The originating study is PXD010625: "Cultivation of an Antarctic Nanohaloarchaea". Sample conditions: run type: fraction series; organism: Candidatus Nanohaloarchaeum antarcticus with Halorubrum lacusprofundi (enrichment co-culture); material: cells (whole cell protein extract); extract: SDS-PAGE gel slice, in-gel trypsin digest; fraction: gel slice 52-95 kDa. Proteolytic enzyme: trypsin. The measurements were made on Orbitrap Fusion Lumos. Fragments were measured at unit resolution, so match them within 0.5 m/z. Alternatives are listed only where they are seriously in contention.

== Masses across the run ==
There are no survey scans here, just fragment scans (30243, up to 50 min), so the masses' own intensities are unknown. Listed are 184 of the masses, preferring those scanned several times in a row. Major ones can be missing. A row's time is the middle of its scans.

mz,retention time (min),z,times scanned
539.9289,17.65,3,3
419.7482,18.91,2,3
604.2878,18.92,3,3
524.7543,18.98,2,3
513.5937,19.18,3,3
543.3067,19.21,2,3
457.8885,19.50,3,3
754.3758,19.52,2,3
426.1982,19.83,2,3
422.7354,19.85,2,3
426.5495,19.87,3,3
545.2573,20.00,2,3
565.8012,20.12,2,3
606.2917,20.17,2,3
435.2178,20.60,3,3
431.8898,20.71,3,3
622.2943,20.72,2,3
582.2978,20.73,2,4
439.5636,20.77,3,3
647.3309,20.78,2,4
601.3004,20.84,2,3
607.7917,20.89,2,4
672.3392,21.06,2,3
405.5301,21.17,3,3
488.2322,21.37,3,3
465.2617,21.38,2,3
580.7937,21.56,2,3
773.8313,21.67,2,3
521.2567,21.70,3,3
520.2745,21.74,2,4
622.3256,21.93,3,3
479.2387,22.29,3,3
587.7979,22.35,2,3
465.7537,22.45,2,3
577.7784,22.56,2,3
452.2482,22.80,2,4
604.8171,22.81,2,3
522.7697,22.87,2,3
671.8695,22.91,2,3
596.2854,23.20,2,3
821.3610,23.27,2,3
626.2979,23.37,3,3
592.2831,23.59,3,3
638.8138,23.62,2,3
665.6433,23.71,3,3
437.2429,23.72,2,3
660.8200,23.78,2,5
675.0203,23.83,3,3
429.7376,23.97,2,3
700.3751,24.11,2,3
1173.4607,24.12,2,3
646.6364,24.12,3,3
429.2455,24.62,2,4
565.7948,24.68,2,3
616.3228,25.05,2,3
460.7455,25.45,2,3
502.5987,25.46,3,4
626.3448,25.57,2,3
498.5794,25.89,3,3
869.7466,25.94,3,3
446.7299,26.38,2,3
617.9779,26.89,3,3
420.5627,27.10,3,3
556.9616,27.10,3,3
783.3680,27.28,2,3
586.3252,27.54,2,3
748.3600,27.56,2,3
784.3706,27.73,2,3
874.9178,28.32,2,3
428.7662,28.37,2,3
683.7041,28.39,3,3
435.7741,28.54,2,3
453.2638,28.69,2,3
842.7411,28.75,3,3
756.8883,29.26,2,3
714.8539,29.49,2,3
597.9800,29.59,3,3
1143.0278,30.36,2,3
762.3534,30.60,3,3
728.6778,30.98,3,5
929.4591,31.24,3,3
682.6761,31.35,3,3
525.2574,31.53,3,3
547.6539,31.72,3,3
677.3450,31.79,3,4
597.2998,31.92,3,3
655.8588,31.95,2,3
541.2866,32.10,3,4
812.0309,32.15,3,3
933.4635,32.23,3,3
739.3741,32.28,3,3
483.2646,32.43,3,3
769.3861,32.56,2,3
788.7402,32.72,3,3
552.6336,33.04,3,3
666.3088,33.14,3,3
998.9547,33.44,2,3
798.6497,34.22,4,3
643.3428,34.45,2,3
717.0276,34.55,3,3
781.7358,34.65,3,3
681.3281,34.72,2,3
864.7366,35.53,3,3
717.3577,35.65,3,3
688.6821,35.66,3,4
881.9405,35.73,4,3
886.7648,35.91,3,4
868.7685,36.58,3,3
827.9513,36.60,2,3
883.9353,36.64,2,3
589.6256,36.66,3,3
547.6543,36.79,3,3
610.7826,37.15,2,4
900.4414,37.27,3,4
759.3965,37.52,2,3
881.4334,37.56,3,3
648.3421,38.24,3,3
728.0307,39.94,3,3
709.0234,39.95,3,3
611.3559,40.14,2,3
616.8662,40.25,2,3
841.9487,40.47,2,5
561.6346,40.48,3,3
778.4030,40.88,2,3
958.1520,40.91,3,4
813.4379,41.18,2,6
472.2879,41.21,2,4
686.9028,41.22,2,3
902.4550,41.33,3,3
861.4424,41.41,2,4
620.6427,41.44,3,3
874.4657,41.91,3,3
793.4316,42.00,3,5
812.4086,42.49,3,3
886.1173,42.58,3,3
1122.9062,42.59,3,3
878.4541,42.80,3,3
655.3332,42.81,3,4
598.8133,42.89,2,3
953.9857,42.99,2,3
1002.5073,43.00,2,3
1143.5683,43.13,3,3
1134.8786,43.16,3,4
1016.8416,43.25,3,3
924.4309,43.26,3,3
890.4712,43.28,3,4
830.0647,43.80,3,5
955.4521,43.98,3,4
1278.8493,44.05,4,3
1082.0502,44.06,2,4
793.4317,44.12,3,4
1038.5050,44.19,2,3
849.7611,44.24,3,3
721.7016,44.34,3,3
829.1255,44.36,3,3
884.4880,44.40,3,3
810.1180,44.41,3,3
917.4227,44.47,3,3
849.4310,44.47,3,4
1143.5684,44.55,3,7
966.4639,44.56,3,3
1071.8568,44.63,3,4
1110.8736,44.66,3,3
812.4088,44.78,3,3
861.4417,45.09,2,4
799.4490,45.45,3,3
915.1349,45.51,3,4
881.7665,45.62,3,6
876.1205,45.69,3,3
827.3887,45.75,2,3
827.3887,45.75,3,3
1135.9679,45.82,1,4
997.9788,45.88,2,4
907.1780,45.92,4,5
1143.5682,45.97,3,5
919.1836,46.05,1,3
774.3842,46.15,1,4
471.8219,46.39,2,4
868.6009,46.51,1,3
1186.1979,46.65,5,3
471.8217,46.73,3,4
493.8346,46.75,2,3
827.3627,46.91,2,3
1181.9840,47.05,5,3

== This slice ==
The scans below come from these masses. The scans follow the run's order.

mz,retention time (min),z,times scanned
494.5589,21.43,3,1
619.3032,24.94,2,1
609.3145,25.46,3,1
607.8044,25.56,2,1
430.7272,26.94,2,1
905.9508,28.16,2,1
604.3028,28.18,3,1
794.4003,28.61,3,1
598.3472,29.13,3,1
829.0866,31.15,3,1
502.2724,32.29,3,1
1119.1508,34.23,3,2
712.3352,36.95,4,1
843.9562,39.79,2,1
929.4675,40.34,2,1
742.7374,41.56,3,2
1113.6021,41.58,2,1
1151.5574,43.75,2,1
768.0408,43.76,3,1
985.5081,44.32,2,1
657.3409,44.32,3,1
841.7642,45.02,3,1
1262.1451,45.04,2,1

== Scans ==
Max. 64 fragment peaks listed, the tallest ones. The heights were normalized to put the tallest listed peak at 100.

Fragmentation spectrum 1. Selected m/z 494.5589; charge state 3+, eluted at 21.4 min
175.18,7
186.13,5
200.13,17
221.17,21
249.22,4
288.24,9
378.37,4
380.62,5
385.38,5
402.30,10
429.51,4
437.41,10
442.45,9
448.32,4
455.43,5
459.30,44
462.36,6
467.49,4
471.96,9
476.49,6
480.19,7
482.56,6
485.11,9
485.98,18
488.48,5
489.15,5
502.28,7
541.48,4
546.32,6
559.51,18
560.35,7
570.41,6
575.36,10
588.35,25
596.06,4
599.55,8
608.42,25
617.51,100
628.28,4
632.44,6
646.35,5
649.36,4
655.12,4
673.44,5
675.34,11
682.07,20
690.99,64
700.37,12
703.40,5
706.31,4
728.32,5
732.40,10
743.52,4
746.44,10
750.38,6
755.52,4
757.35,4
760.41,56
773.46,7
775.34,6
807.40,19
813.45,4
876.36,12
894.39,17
Matched peaks: 175.18 y1; 221.17 a2; 249.22 b2; 402.30 y3; 459.30 y4; 502.28 b4-H2O; 570.41 y5-H2O; 588.35 y5; 608.42 y11-H2O(2+); 617.51 y11(2+); 675.34 y6; 682.07 y12-H2O(2+); 690.99 y12(2+); 732.40 y7; 750.38 b6; 807.40 b7; 876.36 b8-H2O; 894.39 b8
Matches: {"TFDRDDGSEGQVR": "very strong"}

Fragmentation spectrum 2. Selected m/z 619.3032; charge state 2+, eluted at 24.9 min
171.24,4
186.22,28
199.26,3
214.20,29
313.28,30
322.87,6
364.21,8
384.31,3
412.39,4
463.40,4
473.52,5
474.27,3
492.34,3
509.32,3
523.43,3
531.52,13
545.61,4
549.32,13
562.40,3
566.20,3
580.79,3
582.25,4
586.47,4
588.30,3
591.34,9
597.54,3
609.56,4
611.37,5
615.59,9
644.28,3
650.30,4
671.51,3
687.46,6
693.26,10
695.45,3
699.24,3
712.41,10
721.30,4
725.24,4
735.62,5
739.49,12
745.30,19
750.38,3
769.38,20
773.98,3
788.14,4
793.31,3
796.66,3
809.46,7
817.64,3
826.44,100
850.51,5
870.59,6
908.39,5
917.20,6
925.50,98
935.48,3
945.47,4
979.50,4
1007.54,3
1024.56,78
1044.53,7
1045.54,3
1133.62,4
Matched peaks: 186.22 a2 or y2-H2O; 214.20 b2; 313.28 b3; 364.21 y3; 384.31 a4; 412.39 b4; 463.40 y9(2+); 474.27 y4-H2O; 492.34 y4; 509.32 b6-NH3; 549.32 y5; 562.40 y11(2+); 671.51 b7-H2O; 695.45 y6-NH3; 712.41 y6; 769.38 y7; 809.46 y8-NH3; 826.44 y8; 908.39 y9-NH3; 925.50 y9; 1007.54 y10-NH3; 1024.56 y10
Matches: {"NVVVGGYGQC(cam)GK": "very strong"}

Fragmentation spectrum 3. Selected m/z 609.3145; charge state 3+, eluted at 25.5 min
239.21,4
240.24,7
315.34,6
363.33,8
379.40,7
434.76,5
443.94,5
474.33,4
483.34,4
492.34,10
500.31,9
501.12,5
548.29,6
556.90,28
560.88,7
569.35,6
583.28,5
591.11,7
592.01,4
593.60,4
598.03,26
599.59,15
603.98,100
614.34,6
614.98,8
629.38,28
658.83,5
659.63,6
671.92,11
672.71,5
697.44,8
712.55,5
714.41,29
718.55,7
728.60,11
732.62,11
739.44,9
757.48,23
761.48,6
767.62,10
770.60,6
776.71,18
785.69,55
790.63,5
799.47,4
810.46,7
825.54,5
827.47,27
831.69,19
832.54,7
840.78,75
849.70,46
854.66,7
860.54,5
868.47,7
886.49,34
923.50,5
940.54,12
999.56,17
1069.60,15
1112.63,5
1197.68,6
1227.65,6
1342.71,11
Matched peaks: none
Matches: none found

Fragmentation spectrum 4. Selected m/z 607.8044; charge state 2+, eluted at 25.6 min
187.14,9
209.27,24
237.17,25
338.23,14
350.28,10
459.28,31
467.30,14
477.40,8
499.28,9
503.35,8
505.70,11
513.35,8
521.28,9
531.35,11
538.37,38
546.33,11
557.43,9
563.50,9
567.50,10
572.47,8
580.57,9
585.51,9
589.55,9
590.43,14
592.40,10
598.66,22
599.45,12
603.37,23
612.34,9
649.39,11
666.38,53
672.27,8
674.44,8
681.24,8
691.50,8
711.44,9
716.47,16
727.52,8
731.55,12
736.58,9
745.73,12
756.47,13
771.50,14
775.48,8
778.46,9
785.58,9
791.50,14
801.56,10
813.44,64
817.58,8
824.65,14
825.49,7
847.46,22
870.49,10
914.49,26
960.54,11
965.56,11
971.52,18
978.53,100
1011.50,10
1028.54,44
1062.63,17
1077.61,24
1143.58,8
Matched peaks: 187.14 y2-NH3; 209.27 a2; 237.17 b2; 459.28 y5; 499.28 b4; 546.33 y6; 603.37 y7; 612.34 b5; 716.47 y8; 756.47 b7; 847.46 y9; 960.54 y10-H2O; 978.53 y10; 1011.50 b10; 1077.61 y11
Matches: {"HVMMIGSPGTGK": "very strong"}

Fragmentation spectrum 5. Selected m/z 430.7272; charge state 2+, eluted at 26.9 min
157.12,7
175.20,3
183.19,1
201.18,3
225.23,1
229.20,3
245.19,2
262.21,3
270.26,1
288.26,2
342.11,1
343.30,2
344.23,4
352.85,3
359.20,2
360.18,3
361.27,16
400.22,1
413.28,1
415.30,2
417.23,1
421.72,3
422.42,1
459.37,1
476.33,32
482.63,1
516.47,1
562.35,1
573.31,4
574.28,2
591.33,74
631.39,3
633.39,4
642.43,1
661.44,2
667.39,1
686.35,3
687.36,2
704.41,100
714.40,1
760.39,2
Matched peaks: 175.20 y1; 262.21 y2; 344.23 y3-NH3; 352.85 y6(2+); 361.27 y3; 421.72 precursor-H2O(2+); 476.33 y4; 573.31 y5-H2O; 591.33 y5; 704.41 y6
Matches: {"GVLDDVSR": "very strong"}

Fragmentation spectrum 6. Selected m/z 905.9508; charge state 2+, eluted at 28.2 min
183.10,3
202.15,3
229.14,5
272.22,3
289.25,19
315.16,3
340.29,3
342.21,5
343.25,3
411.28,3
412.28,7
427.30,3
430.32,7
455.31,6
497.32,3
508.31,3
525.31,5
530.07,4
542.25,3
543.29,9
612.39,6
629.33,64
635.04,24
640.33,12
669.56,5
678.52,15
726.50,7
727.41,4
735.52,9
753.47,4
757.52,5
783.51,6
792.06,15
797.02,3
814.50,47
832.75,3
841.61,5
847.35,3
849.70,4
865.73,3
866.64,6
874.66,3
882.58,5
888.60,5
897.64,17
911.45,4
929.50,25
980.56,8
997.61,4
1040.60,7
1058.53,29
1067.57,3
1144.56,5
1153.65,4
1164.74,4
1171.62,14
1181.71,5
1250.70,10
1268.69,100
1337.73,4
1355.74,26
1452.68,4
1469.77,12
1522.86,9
Matched peaks: 229.14 b2; 272.22 y2-NH3; 289.25 y2; 342.21 b3; 525.31 b5-H2O; 543.29 b5; 629.33 y5; 635.04 y11(2+); 640.33 b6; 678.52 y12(2+); 735.52 b7-H2O or y13(2+); 753.47 b7; 757.52 y6; 792.06 y14(2+); 814.50 y7; 849.70 y15(2+); 882.58 b8; 911.45 y8-H2O; 929.50 y8; 980.56 b9-NH3; 997.61 b9; 1040.60 y9-H2O; 1058.53 y9; 1153.65 y10-H2O; 1164.74 b11-H2O; 1171.62 y10; 1250.70 y11-H2O; 1268.69 y11; 1337.73 y12-H2O; 1355.74 y12; 1452.68 y13-NH3; 1469.77 y13; 1522.86 b14
Matches: {"LDLNSPIEDGKPQDNR": "very strong"}

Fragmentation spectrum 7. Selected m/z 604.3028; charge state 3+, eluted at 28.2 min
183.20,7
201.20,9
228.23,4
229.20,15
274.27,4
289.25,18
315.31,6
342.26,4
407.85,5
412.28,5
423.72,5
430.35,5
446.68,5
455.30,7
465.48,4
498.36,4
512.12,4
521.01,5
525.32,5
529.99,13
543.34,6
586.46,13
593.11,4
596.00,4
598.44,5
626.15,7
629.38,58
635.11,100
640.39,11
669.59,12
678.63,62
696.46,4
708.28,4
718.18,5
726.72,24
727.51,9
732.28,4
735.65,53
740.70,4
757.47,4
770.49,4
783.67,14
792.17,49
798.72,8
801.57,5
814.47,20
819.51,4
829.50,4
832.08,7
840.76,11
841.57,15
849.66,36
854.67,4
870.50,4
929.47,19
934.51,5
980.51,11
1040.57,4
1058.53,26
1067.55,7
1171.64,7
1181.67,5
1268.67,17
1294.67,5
The same neutral mass as scan 6, in a different charge state and at about the same time. Shared peaks include that scan's y8, y9, y10, y11, y11(2+), y12(2+), y14(2+) and y15(2+).
Matched peaks: 201.20 a2; 229.20 b2; 289.25 y2; 315.31 y5(2+); 342.26 b3; 407.85 y7(2+); 465.48 y8(2+); 525.32 b5-H2O; 529.99 y9(2+); 543.34 b5; 586.46 y10(2+); 629.38 y5; 635.11 y11(2+); 640.39 b6 or b12(2+); 669.59 y12-H2O(2+); 678.63 y12(2+); 726.72 y13-H2O(2+) or y13-NH3(2+); 735.65 y13(2+); 757.47 y6; 792.17 y14(2+); 814.47 y7; 840.76 y15-H2O(2+) or y15-NH3(2+); 849.66 y15(2+); 929.47 y8; 980.51 b9-NH3; 1040.57 y9-H2O; 1058.53 y9; 1171.64 y10; 1268.67 y11
Matches: {"LDLNSPIEDGKPQDNR": "very strong"}

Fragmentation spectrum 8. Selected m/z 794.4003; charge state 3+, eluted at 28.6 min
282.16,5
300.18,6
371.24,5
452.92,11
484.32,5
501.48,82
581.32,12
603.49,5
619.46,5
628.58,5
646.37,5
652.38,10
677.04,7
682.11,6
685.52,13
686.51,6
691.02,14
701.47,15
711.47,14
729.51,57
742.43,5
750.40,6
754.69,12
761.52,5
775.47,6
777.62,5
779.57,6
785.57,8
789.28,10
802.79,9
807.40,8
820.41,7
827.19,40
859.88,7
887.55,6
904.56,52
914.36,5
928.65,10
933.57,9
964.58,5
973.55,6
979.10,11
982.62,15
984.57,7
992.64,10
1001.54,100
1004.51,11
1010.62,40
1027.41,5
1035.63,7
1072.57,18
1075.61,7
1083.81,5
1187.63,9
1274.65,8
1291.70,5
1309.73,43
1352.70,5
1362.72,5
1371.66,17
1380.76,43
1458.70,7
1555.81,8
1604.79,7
Matched peaks: 371.24 b3; 452.92 y8(2+); 484.32 b4; 501.48 y9(2+); 628.58 b6; 646.37 b13-H2O(2+); 691.02 b14(2+); 701.47 a7; 711.47 b7-H2O; 729.51 b7; 750.40 y6; 807.40 y7; 827.19 y16(2+); 904.56 y8; 982.62 a10; 984.57 y9-NH3; 992.64 b10-H2O; 1001.54 y9; 1010.62 b10; 1072.57 y10; 1187.63 y11; 1274.65 y12; 1291.70 b13-H2O; 1309.73 b13; 1362.72 b14-H2O; 1371.66 y13; 1380.76 b14; 1458.70 y14; 1555.81 y15
Matches: {"RITLSGTPPSPSDAPPGC(cam)NLSTR": "very strong"}

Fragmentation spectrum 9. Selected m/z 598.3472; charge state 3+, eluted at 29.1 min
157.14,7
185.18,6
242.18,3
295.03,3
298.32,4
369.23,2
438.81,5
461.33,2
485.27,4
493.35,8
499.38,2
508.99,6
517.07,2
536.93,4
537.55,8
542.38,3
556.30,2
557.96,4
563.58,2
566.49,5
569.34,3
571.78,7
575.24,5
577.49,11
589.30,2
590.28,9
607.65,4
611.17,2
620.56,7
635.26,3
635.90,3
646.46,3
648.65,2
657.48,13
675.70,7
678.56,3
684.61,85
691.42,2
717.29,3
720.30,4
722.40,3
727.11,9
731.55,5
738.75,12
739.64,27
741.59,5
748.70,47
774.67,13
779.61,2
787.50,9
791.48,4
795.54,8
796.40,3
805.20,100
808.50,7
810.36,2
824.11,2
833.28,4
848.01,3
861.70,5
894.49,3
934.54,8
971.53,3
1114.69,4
Matched peaks: 157.14 a2; 185.18 b2; 298.32 b3; 493.35 y12-H2O(3+); 557.96 y9(2+); 635.90 y10(2+); 646.46 y5; 684.61 y11(2+); 739.64 y12-H2O(2+); 748.70 y12(2+); 805.20 y13(2+); 824.11 b14(2+); 1114.69 y9
Matches: {"ALLQPRPLEEIRTEK": "very strong"}

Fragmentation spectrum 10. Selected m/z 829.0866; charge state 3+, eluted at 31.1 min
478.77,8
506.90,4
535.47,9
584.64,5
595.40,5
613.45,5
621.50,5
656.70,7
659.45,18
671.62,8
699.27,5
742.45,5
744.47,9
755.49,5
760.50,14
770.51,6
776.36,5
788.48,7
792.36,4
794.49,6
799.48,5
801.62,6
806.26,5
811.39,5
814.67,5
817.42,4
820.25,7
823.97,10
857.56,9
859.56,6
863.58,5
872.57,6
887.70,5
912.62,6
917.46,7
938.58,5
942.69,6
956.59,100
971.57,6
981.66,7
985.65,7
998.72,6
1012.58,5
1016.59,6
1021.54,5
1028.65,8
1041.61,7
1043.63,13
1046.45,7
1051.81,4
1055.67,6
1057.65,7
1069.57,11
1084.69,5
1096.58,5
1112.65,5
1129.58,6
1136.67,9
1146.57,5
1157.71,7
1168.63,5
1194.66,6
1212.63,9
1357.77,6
Matched peaks: 595.40 b6-H2O; 613.45 b6; 659.45 y7; 760.50 y8; 859.56 y9; 872.57 y18(2+); 938.58 y10-H2O; 956.59 y10; 1055.67 y11; 1129.58 b11; 1212.63 b12-H2O
Matches: {"LAESIVENSDATEAVPVTPAGGTTR": "strong"}

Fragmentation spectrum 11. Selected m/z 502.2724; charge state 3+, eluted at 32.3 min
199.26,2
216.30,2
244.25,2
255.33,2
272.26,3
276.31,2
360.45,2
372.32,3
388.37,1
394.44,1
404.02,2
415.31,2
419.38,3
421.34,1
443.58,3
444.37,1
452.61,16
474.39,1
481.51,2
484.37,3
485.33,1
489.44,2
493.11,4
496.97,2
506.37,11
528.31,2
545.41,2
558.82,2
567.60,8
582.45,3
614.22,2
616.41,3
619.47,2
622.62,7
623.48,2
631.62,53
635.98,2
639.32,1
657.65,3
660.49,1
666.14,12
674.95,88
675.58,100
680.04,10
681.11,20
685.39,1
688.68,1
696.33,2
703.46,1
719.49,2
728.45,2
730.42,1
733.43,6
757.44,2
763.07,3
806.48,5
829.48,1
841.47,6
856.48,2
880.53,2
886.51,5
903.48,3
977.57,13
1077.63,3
Matched peaks: 272.26 y2; 372.32 b3; 419.38 y3; 506.37 y4; 567.60 y10(2+); 619.47 y5; 631.62 y11(2+); 666.14 b12(2+) or y12-H2O(2+); 674.95 y12(2+); 733.43 y7; 829.48 b7; 880.53 y8; 886.51 b8; 977.57 y9
Matches: {"(cam)-VSQRPFGGLSFPR": "moderate"}

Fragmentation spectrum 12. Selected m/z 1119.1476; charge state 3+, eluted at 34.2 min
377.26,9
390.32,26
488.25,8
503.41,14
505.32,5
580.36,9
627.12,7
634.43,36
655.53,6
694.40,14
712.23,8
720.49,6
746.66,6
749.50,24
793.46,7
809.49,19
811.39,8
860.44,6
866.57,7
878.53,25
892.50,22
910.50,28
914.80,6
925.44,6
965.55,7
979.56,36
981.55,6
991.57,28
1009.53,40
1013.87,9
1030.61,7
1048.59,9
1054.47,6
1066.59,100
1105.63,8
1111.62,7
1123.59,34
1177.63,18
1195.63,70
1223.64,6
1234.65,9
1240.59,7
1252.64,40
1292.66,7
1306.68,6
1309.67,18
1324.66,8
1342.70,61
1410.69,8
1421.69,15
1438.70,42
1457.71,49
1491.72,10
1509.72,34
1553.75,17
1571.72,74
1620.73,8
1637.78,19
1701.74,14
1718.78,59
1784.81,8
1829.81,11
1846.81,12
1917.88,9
Matched peaks: 390.32 y4; 503.41 y5; 505.32 b9(2+); 580.36 b5; 627.12 b11(2+); 634.43 y6; 655.53 b12(2+); 694.40 b6; 749.50 y7; 809.49 b7; 878.53 y8; 892.50 b8-H2O; 910.50 b8; 979.56 y9; 981.55 a9; 991.57 b9-H2O; 1009.53 b9; 1048.59 y10-H2O; 1066.59 y10; 1105.63 b10-H2O; 1123.59 b10; 1177.63 y11-H2O; 1195.63 y11; 1223.64 y22(2+); 1234.65 b11-H2O; 1252.64 b11; 1292.66 b12-NH3; 1309.67 b12; 1324.66 y12-H2O; 1342.70 y12; 1410.69 a13; 1421.69 b13-NH3; 1438.70 b13; 1457.71 y13; 1491.72 b14-H2O; 1509.72 b14; 1553.75 y14-H2O; 1571.72 y14; 1620.73 b15-NH3; 1637.78 b15; 1701.74 y15-NH3; 1718.78 y15; 1784.81 b16; 1829.81 y16-NH3; 1846.81 y16; 1917.88 y17
Matches: {"VVDEHNDTVNEGEAQFNDFESTEDMLGSAR": "very strong"}

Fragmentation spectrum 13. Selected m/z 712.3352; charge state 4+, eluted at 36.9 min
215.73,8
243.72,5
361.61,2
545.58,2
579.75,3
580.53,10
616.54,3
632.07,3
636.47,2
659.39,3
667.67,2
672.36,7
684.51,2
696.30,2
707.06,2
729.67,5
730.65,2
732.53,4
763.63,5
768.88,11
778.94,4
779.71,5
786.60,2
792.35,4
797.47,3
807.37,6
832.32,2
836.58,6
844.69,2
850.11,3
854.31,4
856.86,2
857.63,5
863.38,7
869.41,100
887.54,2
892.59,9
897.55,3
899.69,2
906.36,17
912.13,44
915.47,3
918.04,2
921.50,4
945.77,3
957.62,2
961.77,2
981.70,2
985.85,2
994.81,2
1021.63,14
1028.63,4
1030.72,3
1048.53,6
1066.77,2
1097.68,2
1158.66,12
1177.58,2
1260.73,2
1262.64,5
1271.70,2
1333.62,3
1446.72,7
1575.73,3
Matched peaks: 616.54 y6; 659.39 b6; 729.67 y13(2+); 763.63 y7; 778.94 y14(2+); 797.47 b7-H2O; 892.59 y8; 912.13 y25(3+); 945.77 y17(2+); 957.62 b9; 1021.63 y9; 1028.63 b10; 1158.66 y10; 1262.64 a12; 1271.70 y11; 1575.73 b15
Matches: {"LEGEDDRAAAFDVDALHEEFAAIGER": "very strong"}

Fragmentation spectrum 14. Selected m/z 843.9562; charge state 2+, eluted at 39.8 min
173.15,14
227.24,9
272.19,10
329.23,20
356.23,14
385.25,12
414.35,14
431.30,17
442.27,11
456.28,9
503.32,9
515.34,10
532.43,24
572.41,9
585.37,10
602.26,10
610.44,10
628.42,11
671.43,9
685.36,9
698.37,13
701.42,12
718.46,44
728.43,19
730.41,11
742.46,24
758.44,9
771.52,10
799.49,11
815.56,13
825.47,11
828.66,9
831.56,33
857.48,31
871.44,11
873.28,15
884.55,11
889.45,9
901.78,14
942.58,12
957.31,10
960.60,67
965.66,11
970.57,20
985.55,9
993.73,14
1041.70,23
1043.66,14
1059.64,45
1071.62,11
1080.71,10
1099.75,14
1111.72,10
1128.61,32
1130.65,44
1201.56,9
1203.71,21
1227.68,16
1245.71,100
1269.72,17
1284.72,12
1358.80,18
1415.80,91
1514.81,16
Matched peaks: 173.15 b2; 272.19 b3; 329.23 b4; 356.23 y3-H2O; 414.35 a5; 431.30 y4; 442.27 b5; 515.34 y5-NH3; 532.43 y5; 610.44 b7-H2O; 628.42 b7; 701.42 y6-NH3; 718.46 y6; 831.56 y7; 942.58 y8-H2O; 960.60 y8; 1059.64 y9; 1130.65 y10; 1227.68 y11-H2O; 1245.71 y11; 1358.80 y12; 1415.80 y13; 1514.81 y14
Matches: {"TAVGIDAVEIWTGNLK": "very strong"}

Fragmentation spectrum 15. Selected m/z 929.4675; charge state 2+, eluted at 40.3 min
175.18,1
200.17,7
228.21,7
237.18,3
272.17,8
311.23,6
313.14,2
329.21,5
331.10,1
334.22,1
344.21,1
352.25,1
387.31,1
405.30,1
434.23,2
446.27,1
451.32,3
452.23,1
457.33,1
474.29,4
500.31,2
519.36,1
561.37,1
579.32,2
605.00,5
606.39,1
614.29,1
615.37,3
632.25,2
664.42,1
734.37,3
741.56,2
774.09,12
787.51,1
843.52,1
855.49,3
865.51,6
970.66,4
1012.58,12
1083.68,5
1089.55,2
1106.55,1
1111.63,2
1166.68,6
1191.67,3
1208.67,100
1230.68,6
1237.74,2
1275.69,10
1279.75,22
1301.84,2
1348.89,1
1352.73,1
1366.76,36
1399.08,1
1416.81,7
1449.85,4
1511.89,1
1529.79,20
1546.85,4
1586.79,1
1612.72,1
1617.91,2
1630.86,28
Matched peaks: 175.18 y1; 200.17 a2; 228.21 b2; 311.23 b3-H2O; 329.21 b3; 387.31 y3; 605.00 y10(2+); 734.37 y6; 865.51 y7; 1012.58 y8; 1106.55 b10-H2O; 1111.63 y9; 1191.67 y10-NH3; 1208.67 y10; 1279.75 y11; 1366.76 y12; 1529.79 y13; 1630.86 y14
Matches: {"NITYSAPVFMEMSIVR": "very strong"}

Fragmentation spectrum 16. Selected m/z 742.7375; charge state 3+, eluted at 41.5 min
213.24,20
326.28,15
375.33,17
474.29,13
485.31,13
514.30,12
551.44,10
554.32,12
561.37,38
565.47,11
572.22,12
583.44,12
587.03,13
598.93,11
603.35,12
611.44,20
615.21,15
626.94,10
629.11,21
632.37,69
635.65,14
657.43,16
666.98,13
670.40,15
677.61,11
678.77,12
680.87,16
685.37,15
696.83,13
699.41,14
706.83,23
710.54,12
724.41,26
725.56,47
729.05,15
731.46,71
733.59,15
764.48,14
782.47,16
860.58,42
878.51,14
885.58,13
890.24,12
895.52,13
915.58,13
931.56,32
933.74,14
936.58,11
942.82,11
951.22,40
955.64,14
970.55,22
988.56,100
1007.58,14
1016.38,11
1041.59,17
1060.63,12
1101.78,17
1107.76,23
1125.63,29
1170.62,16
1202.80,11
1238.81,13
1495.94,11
Matched peaks: 213.24 b2; 326.28 b3; 375.33 y3; 474.29 y4; 551.44 y11(2+); 554.32 b12-H2O(2+); 561.37 y5; 583.44 a6; 611.44 b6; 632.37 y6; 725.56 b8; 731.46 y7; 860.58 y8; 931.56 y9; 951.22 y20(2+); 970.55 y10-H2O; 988.56 y10; 1007.58 y21(2+); 1101.78 y11; 1125.63 b12; 1202.80 y12; 1238.81 b13; 1495.94 b16
Matches: {"VLLPTSGGPDSTLGAEVASVLSR": "very strong"}

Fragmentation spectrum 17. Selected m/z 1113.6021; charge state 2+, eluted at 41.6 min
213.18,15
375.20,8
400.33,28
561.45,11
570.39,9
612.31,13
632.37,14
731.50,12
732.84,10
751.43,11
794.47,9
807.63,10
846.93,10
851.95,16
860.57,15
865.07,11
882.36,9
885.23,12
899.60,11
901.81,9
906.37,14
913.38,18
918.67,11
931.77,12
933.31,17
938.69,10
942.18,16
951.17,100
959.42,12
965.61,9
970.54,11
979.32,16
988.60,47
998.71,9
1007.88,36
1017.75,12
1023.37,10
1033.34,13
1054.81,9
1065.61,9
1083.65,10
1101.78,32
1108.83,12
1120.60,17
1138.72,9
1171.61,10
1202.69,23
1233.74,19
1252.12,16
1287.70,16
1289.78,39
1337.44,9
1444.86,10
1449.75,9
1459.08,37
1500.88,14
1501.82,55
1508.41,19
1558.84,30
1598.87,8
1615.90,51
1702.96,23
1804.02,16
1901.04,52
Same neutral mass as scan 16, at another charge and at about the same time. The peaks in common include scan 16's y7, y8, y9, y10, y11, y12, y20(2+) and y21(2+).
Matched peaks: 213.18 b2; 375.20 y3; 561.45 y5; 632.37 y6; 731.50 y7; 751.43 y15(2+); 794.47 a9; 851.95 y18(2+); 860.57 y8; 931.77 y9; 942.18 y20-H2O(2+); 951.17 y20(2+); 970.54 y10-H2O; 988.60 y10; 998.71 y21-H2O(2+); 1007.88 y21(2+); 1083.65 y11-H2O; 1101.78 y11; 1202.69 y12; 1289.78 y13; 1501.82 y15; 1558.84 y16; 1598.87 y17-NH3; 1615.90 y17; 1702.96 y18; 1804.02 y19; 1901.04 y20
Matches: {"VLLPTSGGPDSTLGAEVASVLSR": "very strong"}

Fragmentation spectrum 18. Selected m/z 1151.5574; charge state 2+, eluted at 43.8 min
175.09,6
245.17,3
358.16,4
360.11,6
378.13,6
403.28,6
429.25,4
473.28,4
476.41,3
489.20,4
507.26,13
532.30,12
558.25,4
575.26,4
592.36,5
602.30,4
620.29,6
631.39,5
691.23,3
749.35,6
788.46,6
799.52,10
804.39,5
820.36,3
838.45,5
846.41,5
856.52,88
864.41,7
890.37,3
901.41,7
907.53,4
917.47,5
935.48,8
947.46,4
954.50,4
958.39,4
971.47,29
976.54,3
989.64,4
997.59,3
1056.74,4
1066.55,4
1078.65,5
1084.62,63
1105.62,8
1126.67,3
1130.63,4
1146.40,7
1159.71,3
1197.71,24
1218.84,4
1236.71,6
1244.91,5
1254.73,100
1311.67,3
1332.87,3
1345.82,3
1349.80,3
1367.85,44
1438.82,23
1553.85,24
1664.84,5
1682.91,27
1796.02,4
Matched peaks: 175.09 y1; 245.17 b2-H2O; 360.11 b3-H2O; 378.13 b3; 403.28 y3; 489.20 b4-H2O; 507.26 b4; 532.30 y4; 592.36 a5; 602.30 b5-H2O; 620.29 b5; 631.39 y5; 749.35 b6; 799.52 y7; 838.45 y8-H2O; 846.41 b7-H2O; 856.52 y8; 864.41 b7; 907.53 a8; 917.47 b8-H2O; 935.48 b8; 954.50 y9-NH3; 971.47 y9; 1066.55 y10-H2O; 1084.62 y10; 1105.62 b10; 1197.71 y11; 1236.71 y12-H2O; 1254.73 y12; 1349.80 y13-H2O; 1367.85 y13; 1438.82 y14; 1553.85 y15; 1664.84 y16-H2O; 1682.91 y16; 1796.02 y17
Matches: {"FDDEIEDALGILDGPAVELDR": "very strong"}

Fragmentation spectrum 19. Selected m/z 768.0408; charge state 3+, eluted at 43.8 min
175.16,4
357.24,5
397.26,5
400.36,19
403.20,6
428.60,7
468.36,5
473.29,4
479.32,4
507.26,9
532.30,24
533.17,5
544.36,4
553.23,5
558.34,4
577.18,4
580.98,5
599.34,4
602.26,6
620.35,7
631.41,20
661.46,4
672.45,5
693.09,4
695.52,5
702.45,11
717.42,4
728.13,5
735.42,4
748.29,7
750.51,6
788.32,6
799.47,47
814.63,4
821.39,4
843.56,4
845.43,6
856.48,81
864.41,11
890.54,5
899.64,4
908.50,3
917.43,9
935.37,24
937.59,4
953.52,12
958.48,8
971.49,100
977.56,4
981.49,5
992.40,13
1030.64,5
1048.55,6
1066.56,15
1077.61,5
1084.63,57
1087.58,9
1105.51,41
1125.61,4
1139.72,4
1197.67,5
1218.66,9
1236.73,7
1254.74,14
Same neutral mass as scan 18, in a different charge state and at about the same time. Recurring here: that scan's y4, y5, y7, y8, y9, y10, y11 and y12.
Matched peaks: 175.16 y1; 400.36 y7(2+); 403.20 y3; 507.26 b4; 532.30 y4; 533.17 y4 iso1; 544.36 b10-H2O(2+); 599.34 y11(2+); 602.26 b5-H2O; 620.35 b5; 631.41 y5; 702.45 y6; 799.47 y7; 856.48 y8; 864.41 b7; 917.43 b8-H2O; 935.37 b8; 953.52 y9-H2O; 971.49 y9; 1048.55 b9; 1066.56 y10-H2O; 1084.63 y10; 1087.58 b10-H2O; 1105.51 b10; 1197.67 y11; 1218.66 b11; 1236.73 y12-H2O; 1254.74 y12
Matches: {"FDDEIEDALGILDGPAVELDR": "very strong"}

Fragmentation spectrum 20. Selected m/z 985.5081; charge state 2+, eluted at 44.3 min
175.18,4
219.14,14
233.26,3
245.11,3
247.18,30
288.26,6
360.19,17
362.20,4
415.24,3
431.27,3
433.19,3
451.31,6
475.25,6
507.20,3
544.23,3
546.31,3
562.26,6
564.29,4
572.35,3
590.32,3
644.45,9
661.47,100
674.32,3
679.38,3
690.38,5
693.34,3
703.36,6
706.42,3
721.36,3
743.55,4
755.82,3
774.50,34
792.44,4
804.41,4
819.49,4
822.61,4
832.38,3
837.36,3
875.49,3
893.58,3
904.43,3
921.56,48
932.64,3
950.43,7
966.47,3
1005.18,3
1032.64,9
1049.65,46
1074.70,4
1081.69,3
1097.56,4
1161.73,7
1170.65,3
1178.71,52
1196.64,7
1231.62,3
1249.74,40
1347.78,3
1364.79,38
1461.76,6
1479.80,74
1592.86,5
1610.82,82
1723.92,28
Matched peaks: 175.18 y1; 219.14 a2; 247.18 b2; 288.26 y2; 360.19 b3; 451.31 y3; 546.31 y4-H2O; 564.29 y4; 644.45 y5-NH3; 661.47 y5; 693.34 a6; 703.36 b6-H2O; 721.36 b6; 774.50 y6; 792.44 b7; 921.56 y7; 1032.64 y8-NH3; 1049.65 y8; 1161.73 y9-NH3; 1178.71 y9; 1196.64 b10; 1249.74 y10; 1347.78 y11-NH3; 1364.79 y11; 1461.76 y12-H2O; 1479.80 y12; 1592.86 y13-H2O; 1610.82 y13; 1723.92 y14
Matches: {"VFIMDDAEQFLPLYLR": "very strong"}

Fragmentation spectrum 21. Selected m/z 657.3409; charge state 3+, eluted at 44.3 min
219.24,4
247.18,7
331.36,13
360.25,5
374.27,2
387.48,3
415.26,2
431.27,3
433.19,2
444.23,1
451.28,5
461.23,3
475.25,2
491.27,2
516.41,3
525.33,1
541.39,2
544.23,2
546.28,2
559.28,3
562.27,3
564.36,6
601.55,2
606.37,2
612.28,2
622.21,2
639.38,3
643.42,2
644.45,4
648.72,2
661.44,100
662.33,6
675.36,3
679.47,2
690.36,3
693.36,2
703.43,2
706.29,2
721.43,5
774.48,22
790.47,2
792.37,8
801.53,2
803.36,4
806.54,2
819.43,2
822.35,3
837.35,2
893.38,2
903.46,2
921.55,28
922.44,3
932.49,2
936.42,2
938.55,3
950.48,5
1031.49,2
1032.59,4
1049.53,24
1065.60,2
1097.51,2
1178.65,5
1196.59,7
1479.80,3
The same neutral mass as scan 20, in a different charge state and at about the same time. Shared peaks include that scan's b10, y3, y4, y5, y6, y7, y9 and y12.
Matched peaks: 219.24 a2; 247.18 b2; 331.36 y5(2+); 360.25 b3; 451.28 y3; 491.27 b4; 564.36 y4; 606.37 b5; 644.45 y5-NH3; 661.44 y5; 662.33 y5 iso1; 693.36 a6; 703.43 b6-H2O; 721.43 b6; 774.48 y6; 792.37 b7; 921.55 y7; 922.44 y7 iso1; 1049.53 b9; 1178.65 y9; 1196.59 b10; 1479.80 y12
Matches: {"VFIMDDAEQFLPLYLR": "very strong"}

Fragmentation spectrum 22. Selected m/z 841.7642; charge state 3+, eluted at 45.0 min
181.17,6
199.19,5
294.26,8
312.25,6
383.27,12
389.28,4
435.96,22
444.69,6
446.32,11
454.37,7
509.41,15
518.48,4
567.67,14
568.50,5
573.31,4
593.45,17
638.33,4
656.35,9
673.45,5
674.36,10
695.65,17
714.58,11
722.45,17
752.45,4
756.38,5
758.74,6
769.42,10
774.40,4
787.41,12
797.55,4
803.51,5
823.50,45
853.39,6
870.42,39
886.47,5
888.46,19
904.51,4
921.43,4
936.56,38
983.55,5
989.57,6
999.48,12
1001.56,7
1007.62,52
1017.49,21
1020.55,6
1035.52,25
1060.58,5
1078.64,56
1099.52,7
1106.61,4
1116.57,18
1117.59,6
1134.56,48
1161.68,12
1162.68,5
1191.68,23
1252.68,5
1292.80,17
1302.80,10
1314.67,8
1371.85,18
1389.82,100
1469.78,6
Matched peaks: none
Matches: none found

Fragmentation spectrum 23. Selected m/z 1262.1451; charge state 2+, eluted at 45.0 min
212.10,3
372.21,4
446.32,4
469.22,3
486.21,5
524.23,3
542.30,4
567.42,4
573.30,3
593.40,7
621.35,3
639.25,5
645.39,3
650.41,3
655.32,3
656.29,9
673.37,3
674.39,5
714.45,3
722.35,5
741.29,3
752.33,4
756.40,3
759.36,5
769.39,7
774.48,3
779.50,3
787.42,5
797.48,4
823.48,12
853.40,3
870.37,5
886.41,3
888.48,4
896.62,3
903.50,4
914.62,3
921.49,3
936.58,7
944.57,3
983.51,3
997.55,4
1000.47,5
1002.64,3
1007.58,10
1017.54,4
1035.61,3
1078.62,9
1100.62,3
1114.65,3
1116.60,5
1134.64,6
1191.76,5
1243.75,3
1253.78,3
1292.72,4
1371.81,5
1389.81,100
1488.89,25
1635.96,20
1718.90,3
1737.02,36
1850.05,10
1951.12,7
Matched peaks: none
Matches: no reliable match

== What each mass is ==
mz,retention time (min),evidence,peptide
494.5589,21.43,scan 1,TFDRDDGSEGQVR
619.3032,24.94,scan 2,NVVVGGYGQC(cam)GK
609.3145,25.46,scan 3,no label
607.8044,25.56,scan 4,HVMMIGSPGTGK
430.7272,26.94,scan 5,GVLDDVSR
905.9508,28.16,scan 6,LDLNSPIEDGKPQDNR
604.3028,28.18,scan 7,LDLNSPIEDGKPQDNR
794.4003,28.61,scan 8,RITLSGTPPSPSDAPPGC(cam)NLSTR
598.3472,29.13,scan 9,ALLQPRPLEEIRTEK
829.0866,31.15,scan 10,LAESIVENSDATEAVPVTPAGGTTR
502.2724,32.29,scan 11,(cam)-VSQRPFGGLSFPR (uncertain)
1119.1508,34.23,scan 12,VVDEHNDTVNEGEAQFNDFESTEDMLGSAR
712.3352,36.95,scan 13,LEGEDDRAAAFDVDALHEEFAAIGER
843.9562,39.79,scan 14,TAVGIDAVEIWTGNLK
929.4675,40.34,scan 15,NITYSAPVFMEMSIVR
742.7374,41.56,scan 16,VLLPTSGGPDSTLGAEVASVLSR
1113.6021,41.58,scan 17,VLLPTSGGPDSTLGAEVASVLSR
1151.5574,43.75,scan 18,FDDEIEDALGILDGPAVELDR
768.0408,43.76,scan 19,FDDEIEDALGILDGPAVELDR
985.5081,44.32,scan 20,VFIMDDAEQFLPLYLR
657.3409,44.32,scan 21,VFIMDDAEQFLPLYLR
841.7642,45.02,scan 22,no label
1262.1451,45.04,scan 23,no label